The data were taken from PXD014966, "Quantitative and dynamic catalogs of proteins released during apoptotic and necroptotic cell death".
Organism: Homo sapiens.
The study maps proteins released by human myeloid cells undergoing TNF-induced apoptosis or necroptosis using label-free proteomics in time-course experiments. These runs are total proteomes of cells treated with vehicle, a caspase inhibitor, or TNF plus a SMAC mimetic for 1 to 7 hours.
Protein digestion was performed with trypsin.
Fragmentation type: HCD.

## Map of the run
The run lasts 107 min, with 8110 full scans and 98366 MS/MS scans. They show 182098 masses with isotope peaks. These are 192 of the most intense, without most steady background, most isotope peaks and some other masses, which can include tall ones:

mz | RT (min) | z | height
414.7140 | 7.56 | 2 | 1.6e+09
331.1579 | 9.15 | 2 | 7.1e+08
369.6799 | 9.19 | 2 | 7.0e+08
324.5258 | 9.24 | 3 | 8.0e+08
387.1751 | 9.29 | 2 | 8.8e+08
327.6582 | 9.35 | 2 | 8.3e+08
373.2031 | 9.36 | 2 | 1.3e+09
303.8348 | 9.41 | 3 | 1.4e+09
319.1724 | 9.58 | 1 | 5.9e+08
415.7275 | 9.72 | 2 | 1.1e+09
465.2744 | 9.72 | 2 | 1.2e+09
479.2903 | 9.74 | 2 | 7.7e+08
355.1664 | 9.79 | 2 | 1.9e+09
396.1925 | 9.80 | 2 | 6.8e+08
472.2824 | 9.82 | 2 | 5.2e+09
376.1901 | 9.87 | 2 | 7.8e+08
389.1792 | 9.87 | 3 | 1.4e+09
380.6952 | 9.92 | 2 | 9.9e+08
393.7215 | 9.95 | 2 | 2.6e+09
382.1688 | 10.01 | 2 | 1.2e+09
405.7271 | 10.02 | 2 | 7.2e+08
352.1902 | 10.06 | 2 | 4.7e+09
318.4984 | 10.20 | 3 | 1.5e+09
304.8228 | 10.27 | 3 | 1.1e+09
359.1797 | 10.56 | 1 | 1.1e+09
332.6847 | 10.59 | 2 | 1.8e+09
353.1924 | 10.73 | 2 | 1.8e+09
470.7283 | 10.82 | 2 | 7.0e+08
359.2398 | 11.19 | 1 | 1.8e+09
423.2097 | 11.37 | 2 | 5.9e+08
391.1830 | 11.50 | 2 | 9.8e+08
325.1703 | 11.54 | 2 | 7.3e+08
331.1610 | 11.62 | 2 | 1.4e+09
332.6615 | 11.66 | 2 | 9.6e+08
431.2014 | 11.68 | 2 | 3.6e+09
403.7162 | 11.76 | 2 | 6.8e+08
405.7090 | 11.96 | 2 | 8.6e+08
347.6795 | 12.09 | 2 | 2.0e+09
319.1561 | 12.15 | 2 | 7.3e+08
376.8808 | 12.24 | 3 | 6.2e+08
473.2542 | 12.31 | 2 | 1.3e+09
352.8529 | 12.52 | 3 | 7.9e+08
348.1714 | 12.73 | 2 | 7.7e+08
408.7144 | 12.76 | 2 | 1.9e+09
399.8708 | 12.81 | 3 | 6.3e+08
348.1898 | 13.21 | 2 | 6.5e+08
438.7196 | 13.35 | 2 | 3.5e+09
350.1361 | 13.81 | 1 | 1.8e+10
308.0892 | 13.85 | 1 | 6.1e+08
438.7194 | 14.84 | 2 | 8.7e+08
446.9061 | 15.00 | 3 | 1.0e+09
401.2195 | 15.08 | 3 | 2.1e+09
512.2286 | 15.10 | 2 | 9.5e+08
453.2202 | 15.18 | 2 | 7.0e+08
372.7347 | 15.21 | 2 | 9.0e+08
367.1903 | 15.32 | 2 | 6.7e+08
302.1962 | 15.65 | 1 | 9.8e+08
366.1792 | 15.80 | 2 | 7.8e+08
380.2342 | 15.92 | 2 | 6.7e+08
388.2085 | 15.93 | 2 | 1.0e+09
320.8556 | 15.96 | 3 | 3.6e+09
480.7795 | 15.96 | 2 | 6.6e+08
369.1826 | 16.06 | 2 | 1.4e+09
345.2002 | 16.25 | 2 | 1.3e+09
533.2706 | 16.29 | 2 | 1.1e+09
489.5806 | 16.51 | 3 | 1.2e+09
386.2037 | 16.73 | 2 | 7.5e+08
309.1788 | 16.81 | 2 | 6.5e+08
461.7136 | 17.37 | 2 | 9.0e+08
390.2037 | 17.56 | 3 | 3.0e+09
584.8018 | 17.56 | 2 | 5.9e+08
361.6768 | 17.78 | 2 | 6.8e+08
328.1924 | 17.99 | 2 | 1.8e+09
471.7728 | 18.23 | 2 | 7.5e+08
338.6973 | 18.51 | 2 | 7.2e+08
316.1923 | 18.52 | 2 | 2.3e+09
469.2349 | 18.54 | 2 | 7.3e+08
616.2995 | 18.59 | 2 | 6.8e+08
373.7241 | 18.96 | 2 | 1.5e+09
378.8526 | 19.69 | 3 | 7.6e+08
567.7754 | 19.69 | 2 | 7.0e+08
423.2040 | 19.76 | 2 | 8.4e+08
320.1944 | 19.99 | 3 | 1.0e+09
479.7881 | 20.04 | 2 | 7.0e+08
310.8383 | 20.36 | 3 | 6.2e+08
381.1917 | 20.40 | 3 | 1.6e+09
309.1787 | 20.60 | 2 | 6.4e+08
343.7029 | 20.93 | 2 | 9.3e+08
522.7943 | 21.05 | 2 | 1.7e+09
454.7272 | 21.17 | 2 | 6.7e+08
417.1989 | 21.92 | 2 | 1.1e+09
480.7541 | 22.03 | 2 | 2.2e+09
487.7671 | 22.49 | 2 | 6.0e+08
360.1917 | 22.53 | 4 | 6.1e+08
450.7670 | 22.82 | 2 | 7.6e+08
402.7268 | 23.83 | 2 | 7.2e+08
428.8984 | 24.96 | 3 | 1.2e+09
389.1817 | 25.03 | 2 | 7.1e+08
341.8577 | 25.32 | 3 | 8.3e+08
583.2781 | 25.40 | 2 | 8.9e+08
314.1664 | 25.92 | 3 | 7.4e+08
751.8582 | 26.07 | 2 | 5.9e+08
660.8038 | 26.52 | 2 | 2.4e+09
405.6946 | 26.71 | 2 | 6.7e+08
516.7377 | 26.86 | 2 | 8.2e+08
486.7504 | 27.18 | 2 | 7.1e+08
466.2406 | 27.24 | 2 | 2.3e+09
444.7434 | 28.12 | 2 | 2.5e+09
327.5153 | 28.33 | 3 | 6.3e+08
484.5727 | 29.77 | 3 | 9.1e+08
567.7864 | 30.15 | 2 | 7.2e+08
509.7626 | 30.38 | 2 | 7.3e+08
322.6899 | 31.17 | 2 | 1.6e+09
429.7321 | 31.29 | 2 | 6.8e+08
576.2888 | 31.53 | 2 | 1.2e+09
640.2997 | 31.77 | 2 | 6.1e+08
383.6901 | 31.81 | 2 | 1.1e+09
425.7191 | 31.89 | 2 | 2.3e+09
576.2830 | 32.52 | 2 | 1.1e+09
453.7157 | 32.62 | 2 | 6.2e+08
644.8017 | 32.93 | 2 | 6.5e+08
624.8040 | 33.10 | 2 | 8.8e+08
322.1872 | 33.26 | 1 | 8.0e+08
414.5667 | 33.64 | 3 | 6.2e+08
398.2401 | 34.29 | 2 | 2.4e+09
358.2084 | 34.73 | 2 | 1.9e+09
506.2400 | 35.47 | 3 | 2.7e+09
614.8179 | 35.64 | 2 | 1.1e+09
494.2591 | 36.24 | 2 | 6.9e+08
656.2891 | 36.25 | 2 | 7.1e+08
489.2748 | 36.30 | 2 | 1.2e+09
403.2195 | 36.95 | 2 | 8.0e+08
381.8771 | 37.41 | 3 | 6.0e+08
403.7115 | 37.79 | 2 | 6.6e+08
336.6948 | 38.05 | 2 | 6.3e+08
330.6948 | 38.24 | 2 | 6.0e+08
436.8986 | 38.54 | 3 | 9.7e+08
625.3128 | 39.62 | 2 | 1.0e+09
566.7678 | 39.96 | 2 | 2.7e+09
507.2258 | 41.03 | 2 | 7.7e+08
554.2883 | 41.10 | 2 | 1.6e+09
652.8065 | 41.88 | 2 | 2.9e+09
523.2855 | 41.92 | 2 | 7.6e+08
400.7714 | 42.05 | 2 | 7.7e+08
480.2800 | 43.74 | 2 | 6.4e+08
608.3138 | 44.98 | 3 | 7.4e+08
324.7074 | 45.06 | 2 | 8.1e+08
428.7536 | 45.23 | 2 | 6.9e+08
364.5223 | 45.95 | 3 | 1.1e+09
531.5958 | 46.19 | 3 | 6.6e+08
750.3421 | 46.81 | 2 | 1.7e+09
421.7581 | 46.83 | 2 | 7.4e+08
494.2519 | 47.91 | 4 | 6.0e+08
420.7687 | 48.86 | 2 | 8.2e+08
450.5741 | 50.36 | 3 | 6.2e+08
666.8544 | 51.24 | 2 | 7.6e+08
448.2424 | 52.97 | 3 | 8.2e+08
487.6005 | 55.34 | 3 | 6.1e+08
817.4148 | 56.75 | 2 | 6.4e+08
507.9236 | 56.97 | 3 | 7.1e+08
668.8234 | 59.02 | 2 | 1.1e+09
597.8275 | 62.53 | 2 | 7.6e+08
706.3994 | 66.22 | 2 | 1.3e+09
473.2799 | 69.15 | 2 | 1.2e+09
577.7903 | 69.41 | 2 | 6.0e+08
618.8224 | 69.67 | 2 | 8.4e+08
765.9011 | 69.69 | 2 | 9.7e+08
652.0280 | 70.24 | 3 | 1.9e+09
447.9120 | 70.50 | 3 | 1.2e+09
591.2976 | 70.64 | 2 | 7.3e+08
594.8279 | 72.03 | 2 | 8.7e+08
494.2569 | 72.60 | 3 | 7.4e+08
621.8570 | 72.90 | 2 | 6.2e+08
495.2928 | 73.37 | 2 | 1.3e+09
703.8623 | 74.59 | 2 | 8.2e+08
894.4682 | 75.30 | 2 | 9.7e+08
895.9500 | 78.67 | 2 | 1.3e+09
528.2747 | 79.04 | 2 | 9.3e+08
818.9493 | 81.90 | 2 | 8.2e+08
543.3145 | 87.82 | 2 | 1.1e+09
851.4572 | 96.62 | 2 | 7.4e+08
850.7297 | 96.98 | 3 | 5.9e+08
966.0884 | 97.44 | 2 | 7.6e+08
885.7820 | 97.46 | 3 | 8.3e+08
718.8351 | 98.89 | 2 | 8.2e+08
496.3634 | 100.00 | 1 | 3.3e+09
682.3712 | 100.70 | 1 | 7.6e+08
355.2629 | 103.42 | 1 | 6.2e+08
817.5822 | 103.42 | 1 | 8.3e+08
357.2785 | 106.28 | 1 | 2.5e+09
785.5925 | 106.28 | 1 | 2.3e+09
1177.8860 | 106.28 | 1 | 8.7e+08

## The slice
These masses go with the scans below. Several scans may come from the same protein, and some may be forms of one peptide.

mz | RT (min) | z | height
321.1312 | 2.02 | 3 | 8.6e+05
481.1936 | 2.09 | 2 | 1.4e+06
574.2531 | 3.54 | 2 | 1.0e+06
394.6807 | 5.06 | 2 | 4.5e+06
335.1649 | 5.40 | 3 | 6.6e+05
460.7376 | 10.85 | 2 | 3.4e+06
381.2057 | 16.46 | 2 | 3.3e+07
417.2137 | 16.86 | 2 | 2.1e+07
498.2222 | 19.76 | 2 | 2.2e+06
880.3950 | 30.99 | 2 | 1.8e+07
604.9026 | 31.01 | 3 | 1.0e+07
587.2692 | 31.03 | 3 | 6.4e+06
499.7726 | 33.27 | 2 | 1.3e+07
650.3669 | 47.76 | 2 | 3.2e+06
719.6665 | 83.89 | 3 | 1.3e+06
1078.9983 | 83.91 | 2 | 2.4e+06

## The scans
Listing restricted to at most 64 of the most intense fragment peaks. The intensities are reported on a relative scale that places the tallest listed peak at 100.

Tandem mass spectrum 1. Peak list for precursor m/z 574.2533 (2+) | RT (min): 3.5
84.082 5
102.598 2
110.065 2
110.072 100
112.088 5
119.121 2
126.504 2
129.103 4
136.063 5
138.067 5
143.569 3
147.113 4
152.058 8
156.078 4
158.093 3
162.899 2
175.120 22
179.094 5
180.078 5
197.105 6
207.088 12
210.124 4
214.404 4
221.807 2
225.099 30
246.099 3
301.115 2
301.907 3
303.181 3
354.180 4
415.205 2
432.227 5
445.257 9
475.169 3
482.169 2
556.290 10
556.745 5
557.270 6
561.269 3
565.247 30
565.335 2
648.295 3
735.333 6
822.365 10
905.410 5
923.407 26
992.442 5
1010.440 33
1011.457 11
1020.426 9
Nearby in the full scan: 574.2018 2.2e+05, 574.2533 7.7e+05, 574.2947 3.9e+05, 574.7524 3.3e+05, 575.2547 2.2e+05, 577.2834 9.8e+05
Ion assignments:
175.120	y1
432.227	y3
561.269	y4
648.295	y5
735.333	y6
822.365	y7
923.407	y8
1010.440	y9
225.099	b2
158.093	y1-NH3
905.410	y8-H2O
992.442	y9-H2O
207.088	b2-H2O
197.105	a2
565.247	precursor-H2O++
110.072	H immonium
112.088	R-NH3 immonium
Candidate sequences:
1) HSTSSSEQER	near certain, 99%
From: Tyrosine-protein kinase Fes/Fps (FES, P07332)

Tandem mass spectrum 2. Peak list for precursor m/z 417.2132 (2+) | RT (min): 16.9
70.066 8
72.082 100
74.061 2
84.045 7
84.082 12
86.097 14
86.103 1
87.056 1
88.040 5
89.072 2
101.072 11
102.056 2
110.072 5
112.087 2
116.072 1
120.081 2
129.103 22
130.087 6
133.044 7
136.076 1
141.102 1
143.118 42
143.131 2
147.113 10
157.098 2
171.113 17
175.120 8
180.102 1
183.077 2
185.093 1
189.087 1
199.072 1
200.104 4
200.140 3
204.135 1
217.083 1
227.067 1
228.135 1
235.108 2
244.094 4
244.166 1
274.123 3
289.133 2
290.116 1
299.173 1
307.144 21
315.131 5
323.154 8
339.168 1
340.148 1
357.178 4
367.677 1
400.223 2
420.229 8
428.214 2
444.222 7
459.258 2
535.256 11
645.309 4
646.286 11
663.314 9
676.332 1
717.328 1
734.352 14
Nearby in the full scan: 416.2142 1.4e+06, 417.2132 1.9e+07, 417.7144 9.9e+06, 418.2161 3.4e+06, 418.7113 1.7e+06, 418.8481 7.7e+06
Ion assignments:
147.113	y1
307.144	y2
420.229	y3
535.256	y4
663.314	y5
734.352	y6
367.677	y6++
171.113	b2
299.173	b3
129.103	y1-H2O
130.087	y1-NH3
289.133	y2-H2O
290.116	y2-NH3
645.309	y5-H2O
646.286	y5-NH3
323.154	y5-H2O++
717.328	y6-NH3
143.118	a2
200.104	internal-AQ
244.094	internal-QD
274.123	internal-LC[Carbamidomethyl]
315.131	internal-AQD
357.178	internal-QDL
428.214	internal-AQDL
72.082	V immonium
84.045	Q-NH3 immonium
84.082	K-NH3 immonium
86.097	L/I immonium
88.040	D immonium
101.072	Q immonium
133.044	C(cam) immonium
Candidate sequences:
1) VAQDLC[Carbamidomethyl]K	near certain, 99%
From: Electron transfer flavoprotein subunit alpha, mitochondrial (ETFA, P13804)

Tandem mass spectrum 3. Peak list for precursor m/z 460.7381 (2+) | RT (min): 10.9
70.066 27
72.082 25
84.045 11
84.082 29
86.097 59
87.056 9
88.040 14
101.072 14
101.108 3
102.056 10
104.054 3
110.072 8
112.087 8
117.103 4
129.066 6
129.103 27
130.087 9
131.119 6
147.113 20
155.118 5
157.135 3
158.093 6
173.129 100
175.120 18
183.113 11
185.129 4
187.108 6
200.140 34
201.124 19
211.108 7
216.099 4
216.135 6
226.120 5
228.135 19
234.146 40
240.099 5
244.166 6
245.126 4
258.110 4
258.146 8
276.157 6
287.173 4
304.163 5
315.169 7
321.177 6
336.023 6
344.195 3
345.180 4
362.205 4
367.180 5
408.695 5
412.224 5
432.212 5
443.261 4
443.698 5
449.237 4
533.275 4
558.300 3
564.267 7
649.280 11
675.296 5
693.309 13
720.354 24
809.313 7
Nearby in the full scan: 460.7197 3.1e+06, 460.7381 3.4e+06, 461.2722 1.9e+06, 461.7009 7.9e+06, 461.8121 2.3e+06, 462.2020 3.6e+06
Ion assignments: nothing assigned
Candidate sequences: no peptide assigned

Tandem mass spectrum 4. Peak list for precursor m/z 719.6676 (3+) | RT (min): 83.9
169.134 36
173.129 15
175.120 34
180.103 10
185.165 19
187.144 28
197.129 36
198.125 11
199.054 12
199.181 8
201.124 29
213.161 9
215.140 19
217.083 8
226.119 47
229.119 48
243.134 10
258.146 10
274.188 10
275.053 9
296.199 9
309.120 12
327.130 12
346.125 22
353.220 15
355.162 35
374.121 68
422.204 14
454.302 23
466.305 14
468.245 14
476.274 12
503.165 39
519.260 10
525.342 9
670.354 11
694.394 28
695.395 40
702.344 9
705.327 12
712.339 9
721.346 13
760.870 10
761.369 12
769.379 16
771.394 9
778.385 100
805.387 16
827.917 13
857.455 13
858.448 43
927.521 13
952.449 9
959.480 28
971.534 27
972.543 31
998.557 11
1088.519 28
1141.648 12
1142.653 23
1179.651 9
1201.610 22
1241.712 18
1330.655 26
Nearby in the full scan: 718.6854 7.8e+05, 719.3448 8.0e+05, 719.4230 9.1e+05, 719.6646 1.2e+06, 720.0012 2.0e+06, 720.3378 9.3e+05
Ion assignments:
476.274	y4
670.354	y6
771.394	y7
959.480	y9
1088.519	y10
1201.610	y11
1330.655	y12
778.385	y14++
827.917	y15++
275.053	b2
374.121	b3
503.165	b4
258.146	y2-H2O
721.346	y13-NH3++
769.379	y14-H2O++
346.125	a3
355.162	internal-PQE
468.245	internal-PQEL
Candidate sequences:
1) C[Pyro-carbamidomethyl]MVEVPQELETSTGHSLEK	likely, 75%
From: Leucine-rich repeat flightless-interacting protein 1 (LRRFIP1, Q32MZ4), if the peptide is right

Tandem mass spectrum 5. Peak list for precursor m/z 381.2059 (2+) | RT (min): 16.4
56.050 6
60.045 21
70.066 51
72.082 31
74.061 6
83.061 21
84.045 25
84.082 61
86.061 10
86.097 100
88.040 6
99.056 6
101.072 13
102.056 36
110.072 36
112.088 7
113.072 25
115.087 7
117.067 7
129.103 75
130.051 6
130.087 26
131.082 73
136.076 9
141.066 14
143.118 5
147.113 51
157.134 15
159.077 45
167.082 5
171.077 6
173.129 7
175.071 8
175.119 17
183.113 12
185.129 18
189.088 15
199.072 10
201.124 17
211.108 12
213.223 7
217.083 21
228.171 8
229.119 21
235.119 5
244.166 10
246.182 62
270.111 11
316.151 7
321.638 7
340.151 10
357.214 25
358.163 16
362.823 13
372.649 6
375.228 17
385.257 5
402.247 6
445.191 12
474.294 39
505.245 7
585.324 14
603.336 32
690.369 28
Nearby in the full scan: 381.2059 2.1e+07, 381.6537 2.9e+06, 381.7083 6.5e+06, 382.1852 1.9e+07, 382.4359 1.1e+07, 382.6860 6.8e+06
Ion assignments:
147.113	y1
246.182	y2
375.228	y3
474.294	y4
603.336	y5
690.369	y6
159.077	b2
129.103	y1-H2O
130.087	y1-NH3
228.171	y2-H2O
357.214	y3-H2O
585.324	y5-H2O
141.066	b2-H2O
270.111	b3-H2O
131.082	a2
316.151	internal-SEV
340.151	internal-EVE-H2O
358.163	internal-EVE
445.191	internal-SEVE
60.045	S immonium
72.082	V immonium
84.045	E-H2O immonium
84.082	K-NH3 immonium
102.056	E immonium
Candidate sequences:
1) ASEVEVK	near certain, 99%
From: Leucine-rich repeat flightless-interacting protein 1 (LRRFIP1, Q32MZ4)

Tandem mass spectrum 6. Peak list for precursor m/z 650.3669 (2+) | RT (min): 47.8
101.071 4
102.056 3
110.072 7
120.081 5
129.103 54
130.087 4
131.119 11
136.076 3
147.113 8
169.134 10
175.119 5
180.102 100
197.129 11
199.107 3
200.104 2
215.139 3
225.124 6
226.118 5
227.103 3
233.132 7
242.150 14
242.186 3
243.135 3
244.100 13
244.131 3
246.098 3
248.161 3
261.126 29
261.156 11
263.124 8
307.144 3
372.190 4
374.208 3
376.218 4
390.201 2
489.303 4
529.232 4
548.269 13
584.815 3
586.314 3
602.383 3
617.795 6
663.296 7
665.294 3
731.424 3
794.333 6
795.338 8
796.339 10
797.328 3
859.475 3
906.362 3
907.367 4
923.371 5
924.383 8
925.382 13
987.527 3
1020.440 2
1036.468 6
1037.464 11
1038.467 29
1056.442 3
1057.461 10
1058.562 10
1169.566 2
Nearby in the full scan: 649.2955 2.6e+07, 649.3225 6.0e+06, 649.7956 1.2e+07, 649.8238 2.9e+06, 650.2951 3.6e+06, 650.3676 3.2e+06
Ion assignments:
147.113	y1
248.161	y2
376.218	y3
489.303	y4
602.383	y5
731.424	y6
859.475	y7
987.527	y8
242.150	b2
129.103	y1-H2O
130.087	y1-NH3
584.815	y10-H2O++
225.124	b2-NH3
101.071	Q immonium
102.056	E immonium
Candidate sequences:
1) LQAQQELLQTK	very likely, 90%
From: Tyrosine-protein kinase Fes/Fps (FES, P07332)
Probably mixed in: LM[Oxidation]IEMDGTENK, charge 2, m/z 648.79; its peaks: b2 261.126, y2 261.156, b3 374.208, y5 548.269, y6 663.296, y7 794.333, y8 923.371

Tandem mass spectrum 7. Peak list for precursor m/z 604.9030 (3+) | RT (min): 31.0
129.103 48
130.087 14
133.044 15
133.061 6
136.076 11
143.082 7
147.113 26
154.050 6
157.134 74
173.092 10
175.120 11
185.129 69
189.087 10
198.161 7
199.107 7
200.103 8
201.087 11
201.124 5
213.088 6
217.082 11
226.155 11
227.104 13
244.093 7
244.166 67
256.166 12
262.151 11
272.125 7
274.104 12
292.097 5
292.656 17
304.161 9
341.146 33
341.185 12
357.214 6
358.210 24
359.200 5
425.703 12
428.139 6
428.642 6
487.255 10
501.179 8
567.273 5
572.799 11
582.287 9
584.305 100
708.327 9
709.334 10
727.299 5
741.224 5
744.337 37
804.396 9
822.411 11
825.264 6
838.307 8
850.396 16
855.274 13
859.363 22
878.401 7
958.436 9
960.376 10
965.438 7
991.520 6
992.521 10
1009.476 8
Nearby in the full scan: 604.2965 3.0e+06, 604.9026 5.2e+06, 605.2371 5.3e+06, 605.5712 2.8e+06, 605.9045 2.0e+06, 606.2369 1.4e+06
Ion assignments:
147.113	y1
244.166	y2
358.210	y3
487.255	y4
584.305	y5
292.656	y5++
744.337	y6
859.363	y7
958.436	y8
185.129	b2
256.166	b3
741.224	b7
855.274	b8
129.103	y1-H2O
130.087	y1-NH3
226.155	y2-H2O
341.185	y3-NH3
157.134	a2
143.082	internal-AA
189.087	internal-SE-CO
199.107	internal-PE-CO
217.082	internal-SE
227.104	internal-PE
244.093	internal-EN
341.146	internal-PEN
501.179	internal-C[Carbamidomethyl]PEN
133.044	C(cam) immonium
Candidate sequences:
1) IAAESSENVDC[Carbamidomethyl]PENPK plus an iron(III) ion in place of three protons (+52.911 Da), site not determined	very likely, 90%
From: Leucine-rich repeat flightless-interacting protein 1 (LRRFIP1, Q32MZ4)

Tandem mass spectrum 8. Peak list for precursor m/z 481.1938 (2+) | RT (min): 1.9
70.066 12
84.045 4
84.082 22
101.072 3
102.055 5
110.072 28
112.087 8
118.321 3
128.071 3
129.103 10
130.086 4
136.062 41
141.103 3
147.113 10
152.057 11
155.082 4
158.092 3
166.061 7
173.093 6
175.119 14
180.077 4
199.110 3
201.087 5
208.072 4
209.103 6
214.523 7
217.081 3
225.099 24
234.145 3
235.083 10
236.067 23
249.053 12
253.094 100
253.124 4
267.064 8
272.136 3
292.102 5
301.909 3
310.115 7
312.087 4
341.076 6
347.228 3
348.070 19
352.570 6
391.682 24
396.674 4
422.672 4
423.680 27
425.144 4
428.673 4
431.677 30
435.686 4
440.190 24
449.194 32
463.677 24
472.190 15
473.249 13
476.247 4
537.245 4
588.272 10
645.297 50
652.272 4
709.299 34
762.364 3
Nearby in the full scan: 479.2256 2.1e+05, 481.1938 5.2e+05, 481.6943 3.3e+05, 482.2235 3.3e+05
Ion assignments:
175.119	y1
537.245	y4
652.272	y5
709.299	y6
423.680	y7++
253.094	b2
310.115	b3
425.144	b4
158.092	y1-NH3
272.136	y2-NH3
473.249	y4-CH4SO
588.272	y5-CH4SO
645.297	y6-CH4SO
391.682	y7-CH4SO++
235.083	b2-H2O
292.102	b3-H2O
225.099	a2
449.194	precursor-CH4SO++
472.190	precursor-H2O++
110.072	H immonium
112.087	R-NH3 immonium
Candidate sequences:
1) DHGDM[Oxidation]TNR	near certain, 99%
From: Pre-mRNA-processing-splicing factor 8 (PRPF8, Q6P2Q9)

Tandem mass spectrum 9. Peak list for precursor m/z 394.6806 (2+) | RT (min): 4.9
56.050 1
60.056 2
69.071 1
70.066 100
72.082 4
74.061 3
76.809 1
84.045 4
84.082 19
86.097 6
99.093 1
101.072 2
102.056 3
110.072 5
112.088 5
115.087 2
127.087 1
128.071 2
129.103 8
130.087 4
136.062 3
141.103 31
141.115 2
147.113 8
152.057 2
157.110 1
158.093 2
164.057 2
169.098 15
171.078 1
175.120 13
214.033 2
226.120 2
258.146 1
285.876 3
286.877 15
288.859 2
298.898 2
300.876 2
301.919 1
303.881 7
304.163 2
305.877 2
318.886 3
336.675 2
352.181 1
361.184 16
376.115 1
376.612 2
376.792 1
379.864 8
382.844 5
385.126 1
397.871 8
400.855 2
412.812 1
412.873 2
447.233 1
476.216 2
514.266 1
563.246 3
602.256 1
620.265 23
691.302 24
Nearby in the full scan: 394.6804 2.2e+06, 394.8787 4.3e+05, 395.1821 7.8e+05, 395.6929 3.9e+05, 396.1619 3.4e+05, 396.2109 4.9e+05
Ion assignments:
175.120	y1
304.163	y2
361.184	y3
476.216	y4
563.246	y5
620.265	y6
691.302	y7
169.098	b2
226.120	b3
157.110	y1-H2O
158.093	y1-NH3
602.256	y6-H2O
141.103	a2
70.066	P immonium
84.045	E-H2O immonium
102.056	E immonium
112.088	R-NH3 immonium
Candidate sequences:
1) PAGSDGER	near certain, 99%
From: Heterogeneous nuclear ribonucleoprotein U-like protein 2 (HNRNPUL2, Q1KMD3)

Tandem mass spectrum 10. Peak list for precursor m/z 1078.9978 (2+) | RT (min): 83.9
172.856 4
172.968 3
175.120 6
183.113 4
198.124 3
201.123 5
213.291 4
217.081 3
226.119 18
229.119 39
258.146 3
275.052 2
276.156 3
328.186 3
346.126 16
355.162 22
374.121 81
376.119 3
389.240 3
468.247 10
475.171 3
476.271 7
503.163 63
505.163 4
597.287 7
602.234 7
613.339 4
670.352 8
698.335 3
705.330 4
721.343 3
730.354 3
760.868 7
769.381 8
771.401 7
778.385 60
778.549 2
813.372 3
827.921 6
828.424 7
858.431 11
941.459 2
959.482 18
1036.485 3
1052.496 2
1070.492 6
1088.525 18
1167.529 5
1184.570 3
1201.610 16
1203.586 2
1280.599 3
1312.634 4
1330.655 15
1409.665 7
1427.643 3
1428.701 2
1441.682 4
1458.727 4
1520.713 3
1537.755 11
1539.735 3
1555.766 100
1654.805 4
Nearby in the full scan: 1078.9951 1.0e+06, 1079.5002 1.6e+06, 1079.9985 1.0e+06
Ion assignments:
276.156	y2
389.240	y3
476.271	y4
670.352	y6
771.401	y7
858.431	y8
959.482	y9
1088.525	y10
1201.610	y11
1330.655	y12
1555.766	y14
778.385	y14++
827.921	y15++
275.052	b2
374.121	b3
503.163	b4
602.234	b5
258.146	y2-H2O
1312.634	y12-H2O
1441.682	y13-NH3
721.343	y13-NH3++
1537.755	y14-H2O
769.381	y14-H2O++
346.126	a3
475.171	a4
1070.492	precursor-NH3++
183.113	internal-SL-H2O
198.124	internal-PQ-CO
201.123	internal-SL
226.119	internal-PQ
229.119	internal-VE
328.186	internal-VEV
355.162	internal-PQE
468.247	internal-PQEL
597.287	internal-PQELE
698.335	internal-PQELET
828.424	y15++ 13C
Candidate sequences:
1) C[Pyro-carbamidomethyl]MVEVPQELETSTGHSLEK	likely, 75%
From: Leucine-rich repeat flightless-interacting protein 1 (LRRFIP1, Q32MZ4), if the peptide is right

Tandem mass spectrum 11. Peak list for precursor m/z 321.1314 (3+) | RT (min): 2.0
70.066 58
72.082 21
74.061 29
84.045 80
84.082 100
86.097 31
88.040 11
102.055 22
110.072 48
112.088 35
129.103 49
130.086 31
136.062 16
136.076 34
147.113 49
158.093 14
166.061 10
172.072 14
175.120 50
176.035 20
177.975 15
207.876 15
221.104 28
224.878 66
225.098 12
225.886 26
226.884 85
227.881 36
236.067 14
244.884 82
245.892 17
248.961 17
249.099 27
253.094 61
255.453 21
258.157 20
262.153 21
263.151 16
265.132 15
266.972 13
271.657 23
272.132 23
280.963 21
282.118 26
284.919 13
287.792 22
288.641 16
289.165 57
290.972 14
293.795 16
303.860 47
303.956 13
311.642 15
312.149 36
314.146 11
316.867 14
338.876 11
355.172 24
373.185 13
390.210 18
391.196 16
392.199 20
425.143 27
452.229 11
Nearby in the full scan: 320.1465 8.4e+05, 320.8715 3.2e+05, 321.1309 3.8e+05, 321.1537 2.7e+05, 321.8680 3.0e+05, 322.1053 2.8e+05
The same neutral mass as scan 8, at another charge and at about the same time. Shared peaks include scan 8's b2, b4 and y1.
Ion assignments:
175.120	y1
289.165	y2
390.210	y3
253.094	b2
425.143	b4
158.093	y1-NH3
373.185	y3-NH3
88.040	a1
225.098	a2
282.118	a3
74.061	T immonium
110.072	H immonium
112.088	R-NH3 immonium
Candidate sequences:
1) DHGDM[Oxidation]TNR	near certain, 99%
From: Pre-mRNA-processing-splicing factor 8 (PRPF8, Q6P2Q9)

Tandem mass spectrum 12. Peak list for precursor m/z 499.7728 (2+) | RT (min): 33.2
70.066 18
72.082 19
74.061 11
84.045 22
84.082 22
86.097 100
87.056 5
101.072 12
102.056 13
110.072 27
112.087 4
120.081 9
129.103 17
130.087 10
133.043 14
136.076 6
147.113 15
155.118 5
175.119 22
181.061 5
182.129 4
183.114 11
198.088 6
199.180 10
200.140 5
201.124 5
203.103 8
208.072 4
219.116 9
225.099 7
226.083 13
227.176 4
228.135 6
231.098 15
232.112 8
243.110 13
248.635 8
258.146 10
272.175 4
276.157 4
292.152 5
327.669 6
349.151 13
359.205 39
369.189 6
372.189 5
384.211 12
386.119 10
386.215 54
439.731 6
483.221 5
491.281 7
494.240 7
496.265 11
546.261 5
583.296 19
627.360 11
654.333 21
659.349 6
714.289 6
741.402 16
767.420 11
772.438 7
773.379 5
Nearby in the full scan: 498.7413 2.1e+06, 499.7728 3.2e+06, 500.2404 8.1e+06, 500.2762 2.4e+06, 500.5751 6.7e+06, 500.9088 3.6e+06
Ion assignments:
175.119	y1
386.215	y3
627.360	y5
741.402	y6
258.146	b3
372.189	b4
369.189	y3-NH3
483.221	b5-NH3
70.066	P immonium
84.045	Q-NH3 immonium
86.097	L/I immonium
87.056	N immonium
101.072	Q immonium
112.087	R-NH3 immonium
Candidate sequences:
1) SGLNQIPNR	near certain, 98%
From: Pre-mRNA-processing-splicing factor 8 (PRPF8, Q6P2Q9)

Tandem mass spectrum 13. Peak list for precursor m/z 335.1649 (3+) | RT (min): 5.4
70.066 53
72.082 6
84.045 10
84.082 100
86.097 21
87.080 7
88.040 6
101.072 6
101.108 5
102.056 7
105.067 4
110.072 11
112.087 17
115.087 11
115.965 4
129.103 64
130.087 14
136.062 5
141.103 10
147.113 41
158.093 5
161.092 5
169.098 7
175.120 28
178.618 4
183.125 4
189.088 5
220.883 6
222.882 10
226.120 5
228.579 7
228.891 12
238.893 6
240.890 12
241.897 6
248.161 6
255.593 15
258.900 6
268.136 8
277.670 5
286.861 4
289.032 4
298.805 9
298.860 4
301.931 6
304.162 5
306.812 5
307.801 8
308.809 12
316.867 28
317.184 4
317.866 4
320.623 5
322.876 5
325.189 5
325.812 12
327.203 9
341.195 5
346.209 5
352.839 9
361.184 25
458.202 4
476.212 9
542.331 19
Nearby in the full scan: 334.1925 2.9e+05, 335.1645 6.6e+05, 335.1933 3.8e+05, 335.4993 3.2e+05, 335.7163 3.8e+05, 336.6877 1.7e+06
Against scan 9, the neutral mass is about 215.13 Da heavier. Recurring here: that scan's y1, y2, y3 and y4.
Ion assignments:
175.120	y1
304.162	y2
361.184	y3
476.212	y4
158.093	y1-NH3
458.202	y4-H2O
70.066	P immonium
84.045	E-H2O immonium
84.082	K-NH3 immonium
88.040	D immonium
101.108	K immonium
102.056	E immonium
112.087	R-NH3 immonium
Candidate sequences:
1) SKPAGSDGER	very likely, 90%
From: Heterogeneous nuclear ribonucleoprotein U-like protein 2 (HNRNPUL2, Q1KMD3)

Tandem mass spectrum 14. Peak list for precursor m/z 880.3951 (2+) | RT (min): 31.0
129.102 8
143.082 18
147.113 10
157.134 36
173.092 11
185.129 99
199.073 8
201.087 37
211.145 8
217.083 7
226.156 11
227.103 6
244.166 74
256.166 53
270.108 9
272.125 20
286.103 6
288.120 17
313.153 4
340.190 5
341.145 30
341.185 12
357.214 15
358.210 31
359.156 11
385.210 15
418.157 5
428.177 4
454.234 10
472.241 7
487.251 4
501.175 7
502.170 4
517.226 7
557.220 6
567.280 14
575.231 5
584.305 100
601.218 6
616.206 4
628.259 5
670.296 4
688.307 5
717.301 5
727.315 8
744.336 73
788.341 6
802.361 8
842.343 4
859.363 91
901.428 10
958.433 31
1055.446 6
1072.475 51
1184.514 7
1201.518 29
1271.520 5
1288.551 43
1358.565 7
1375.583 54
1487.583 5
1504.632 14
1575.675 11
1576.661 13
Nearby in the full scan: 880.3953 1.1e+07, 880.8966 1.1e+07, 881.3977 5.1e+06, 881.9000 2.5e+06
Against scan 7, the neutral mass is about 52.91 Da lighter. Recurring here: scan 7's y1, y2, y3, y4, y5, y6, y7 and y8. Shifted by that mass: that scan's b8 to 802.361.
Ion assignments:
147.113	y1
244.166	y2
358.210	y3
487.251	y4
584.305	y5
744.336	y6
859.363	y7
958.433	y8
1072.475	y9
1201.518	y10
1288.551	y11
1375.583	y12
1504.632	y13
1575.675	y14
788.341	y14++
185.129	b2
256.166	b3
385.210	b4
472.241	b5
802.361	b8
901.428	b9
129.102	y1-H2O
226.156	y2-H2O
341.185	y3-NH3
567.280	y5-NH3
727.315	y6-NH3
842.343	y7-NH3
1055.446	y9-NH3
1271.520	y11-NH3
1358.565	y12-NH3
454.234	b5-H2O
157.134	a2
357.214	a4
143.082	internal-AA
173.092	internal-AE-CO
199.073	internal-ES-H2O
201.087	internal-AE
217.083	internal-ES
227.103	internal-PE
270.108	internal-AES-H2O
272.125	internal-AAE
288.120	internal-AES
341.145	internal-PEN
359.156	internal-AAES
418.157	internal-SSEN
501.175	internal-C[Carbamidomethyl]PEN
Candidate sequences:
1) IAAESSENVDC[Carbamidomethyl]PENPK	near certain, 99%
From: Leucine-rich repeat flightless-interacting protein 1 (LRRFIP1, Q32MZ4)

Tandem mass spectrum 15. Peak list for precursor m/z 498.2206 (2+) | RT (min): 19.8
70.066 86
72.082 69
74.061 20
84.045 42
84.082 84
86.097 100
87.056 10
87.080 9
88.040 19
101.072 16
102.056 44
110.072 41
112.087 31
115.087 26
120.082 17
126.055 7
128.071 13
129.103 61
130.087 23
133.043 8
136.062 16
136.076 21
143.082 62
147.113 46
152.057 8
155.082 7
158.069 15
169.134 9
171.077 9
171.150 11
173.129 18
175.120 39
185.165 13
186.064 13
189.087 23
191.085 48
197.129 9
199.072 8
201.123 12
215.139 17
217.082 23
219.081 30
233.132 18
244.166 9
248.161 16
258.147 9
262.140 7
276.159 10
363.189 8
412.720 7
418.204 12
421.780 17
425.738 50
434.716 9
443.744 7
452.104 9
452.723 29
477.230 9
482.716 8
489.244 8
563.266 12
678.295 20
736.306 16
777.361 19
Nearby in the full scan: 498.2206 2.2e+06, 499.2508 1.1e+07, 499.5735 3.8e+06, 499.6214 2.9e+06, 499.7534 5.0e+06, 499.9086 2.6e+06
Ion assignments:
147.113	y1
276.159	y2
563.266	y5
678.295	y6
777.361	y7
219.081	b2
129.103	y1-H2O
130.087	y1-NH3
258.147	y2-H2O
191.085	a2
72.082	V immonium
84.045	E-H2O immonium
84.082	K-NH3 immonium
88.040	D immonium
102.056	E immonium
Candidate sequences:
1) SMVDASEEK	very likely, 95%
From: Centromere protein H (CENPH, Q9H3R5)

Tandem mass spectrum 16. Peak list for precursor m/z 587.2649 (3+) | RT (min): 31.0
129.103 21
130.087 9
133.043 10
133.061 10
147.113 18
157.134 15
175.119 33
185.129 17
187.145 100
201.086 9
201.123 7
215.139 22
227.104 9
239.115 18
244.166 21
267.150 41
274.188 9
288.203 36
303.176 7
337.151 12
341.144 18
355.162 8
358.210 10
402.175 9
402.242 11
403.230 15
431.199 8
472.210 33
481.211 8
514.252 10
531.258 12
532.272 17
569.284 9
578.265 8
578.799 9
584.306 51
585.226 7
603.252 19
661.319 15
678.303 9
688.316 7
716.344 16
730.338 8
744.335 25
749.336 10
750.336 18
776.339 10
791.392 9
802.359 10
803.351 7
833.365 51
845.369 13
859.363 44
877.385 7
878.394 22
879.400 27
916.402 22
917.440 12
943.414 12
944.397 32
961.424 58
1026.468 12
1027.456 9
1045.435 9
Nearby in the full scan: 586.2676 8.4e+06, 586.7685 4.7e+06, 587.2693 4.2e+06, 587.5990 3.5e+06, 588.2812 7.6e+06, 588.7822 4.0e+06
Same neutral mass as scan 14, at another charge and at about the same time. The peaks in common include scan 14's b2, b8, y1, y2, y3, y5, y6 and y7.
Ion assignments:
147.113	y1
244.166	y2
358.210	y3
584.306	y5
744.335	y6
859.363	y7
185.129	b2
688.316	b7
802.359	b8
129.103	y1-H2O
130.087	y1-NH3
157.134	a2
133.043	C(cam) immonium
Candidate sequences:
1) IAAESSENVDC[Carbamidomethyl]PENPK	near certain, 99%
From: Leucine-rich repeat flightless-interacting protein 1 (LRRFIP1, Q32MZ4)

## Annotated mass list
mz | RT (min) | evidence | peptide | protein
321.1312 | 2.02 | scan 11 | DHGDM[Oxidation]TNR | PRPF8
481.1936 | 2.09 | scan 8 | DHGDM[Oxidation]TNR | PRPF8
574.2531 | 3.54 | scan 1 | HSTSSSEQER | FES
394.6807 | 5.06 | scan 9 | PAGSDGER | HNRNPUL2
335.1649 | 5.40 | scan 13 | SKPAGSDGER | HNRNPUL2
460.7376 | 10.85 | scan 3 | unlabelled | -
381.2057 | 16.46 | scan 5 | ASEVEVK | LRRFIP1
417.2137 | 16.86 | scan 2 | VAQDLC[Carbamidomethyl]K | ETFA
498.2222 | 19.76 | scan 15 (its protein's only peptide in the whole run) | SMVDASEEK | CENPH (rests on one peptide)
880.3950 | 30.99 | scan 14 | IAAESSENVDC[Carbamidomethyl]PENPK | LRRFIP1
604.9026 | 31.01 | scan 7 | IAAESSENVDC[Carbamidomethyl]PENPK plus an iron(III) ion in place of three protons (+52.911 Da), site not determined | LRRFIP1
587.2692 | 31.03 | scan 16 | IAAESSENVDC[Carbamidomethyl]PENPK | LRRFIP1
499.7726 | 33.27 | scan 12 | SGLNQIPNR | PRPF8
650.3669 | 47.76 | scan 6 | LQAQQELLQTK | FES
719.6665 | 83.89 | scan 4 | C[Pyro-carbamidomethyl]MVEVPQELETSTGHSLEK (uncertain) | LRRFIP1, if the peptide is right
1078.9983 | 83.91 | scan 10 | C[Pyro-carbamidomethyl]MVEVPQELETSTGHSLEK (uncertain) | LRRFIP1, if the peptide is right

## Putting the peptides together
- Scans 1 and 6: 2 peptides of Tyrosine-protein kinase Fes/Fps (FES, P07332). These scans cover residues 377-387 and 407-416 of its 822 residues.
- Scans 5, 7, 14 and 16: 2 peptides of Leucine-rich repeat flightless-interacting protein 1 (LRRFIP1, Q32MZ4). These scans cover residues 299-305 and 634-649 of its 808 residues. Scans 4 and 10 may belong here too.
- Scans 8, 11 and 12: 2 peptides of Pre-mRNA-processing-splicing factor 8 (PRPF8, Q6P2Q9). These scans cover residues 72-79 and 1524-1532 of its 2335 residues.
- Scans 9 and 13: 2 peptides of Heterogeneous nuclear ribonucleoprotein U-like protein 2 (HNRNPUL2, Q1KMD3). These scans cover residues 188-197 of its 747 residues.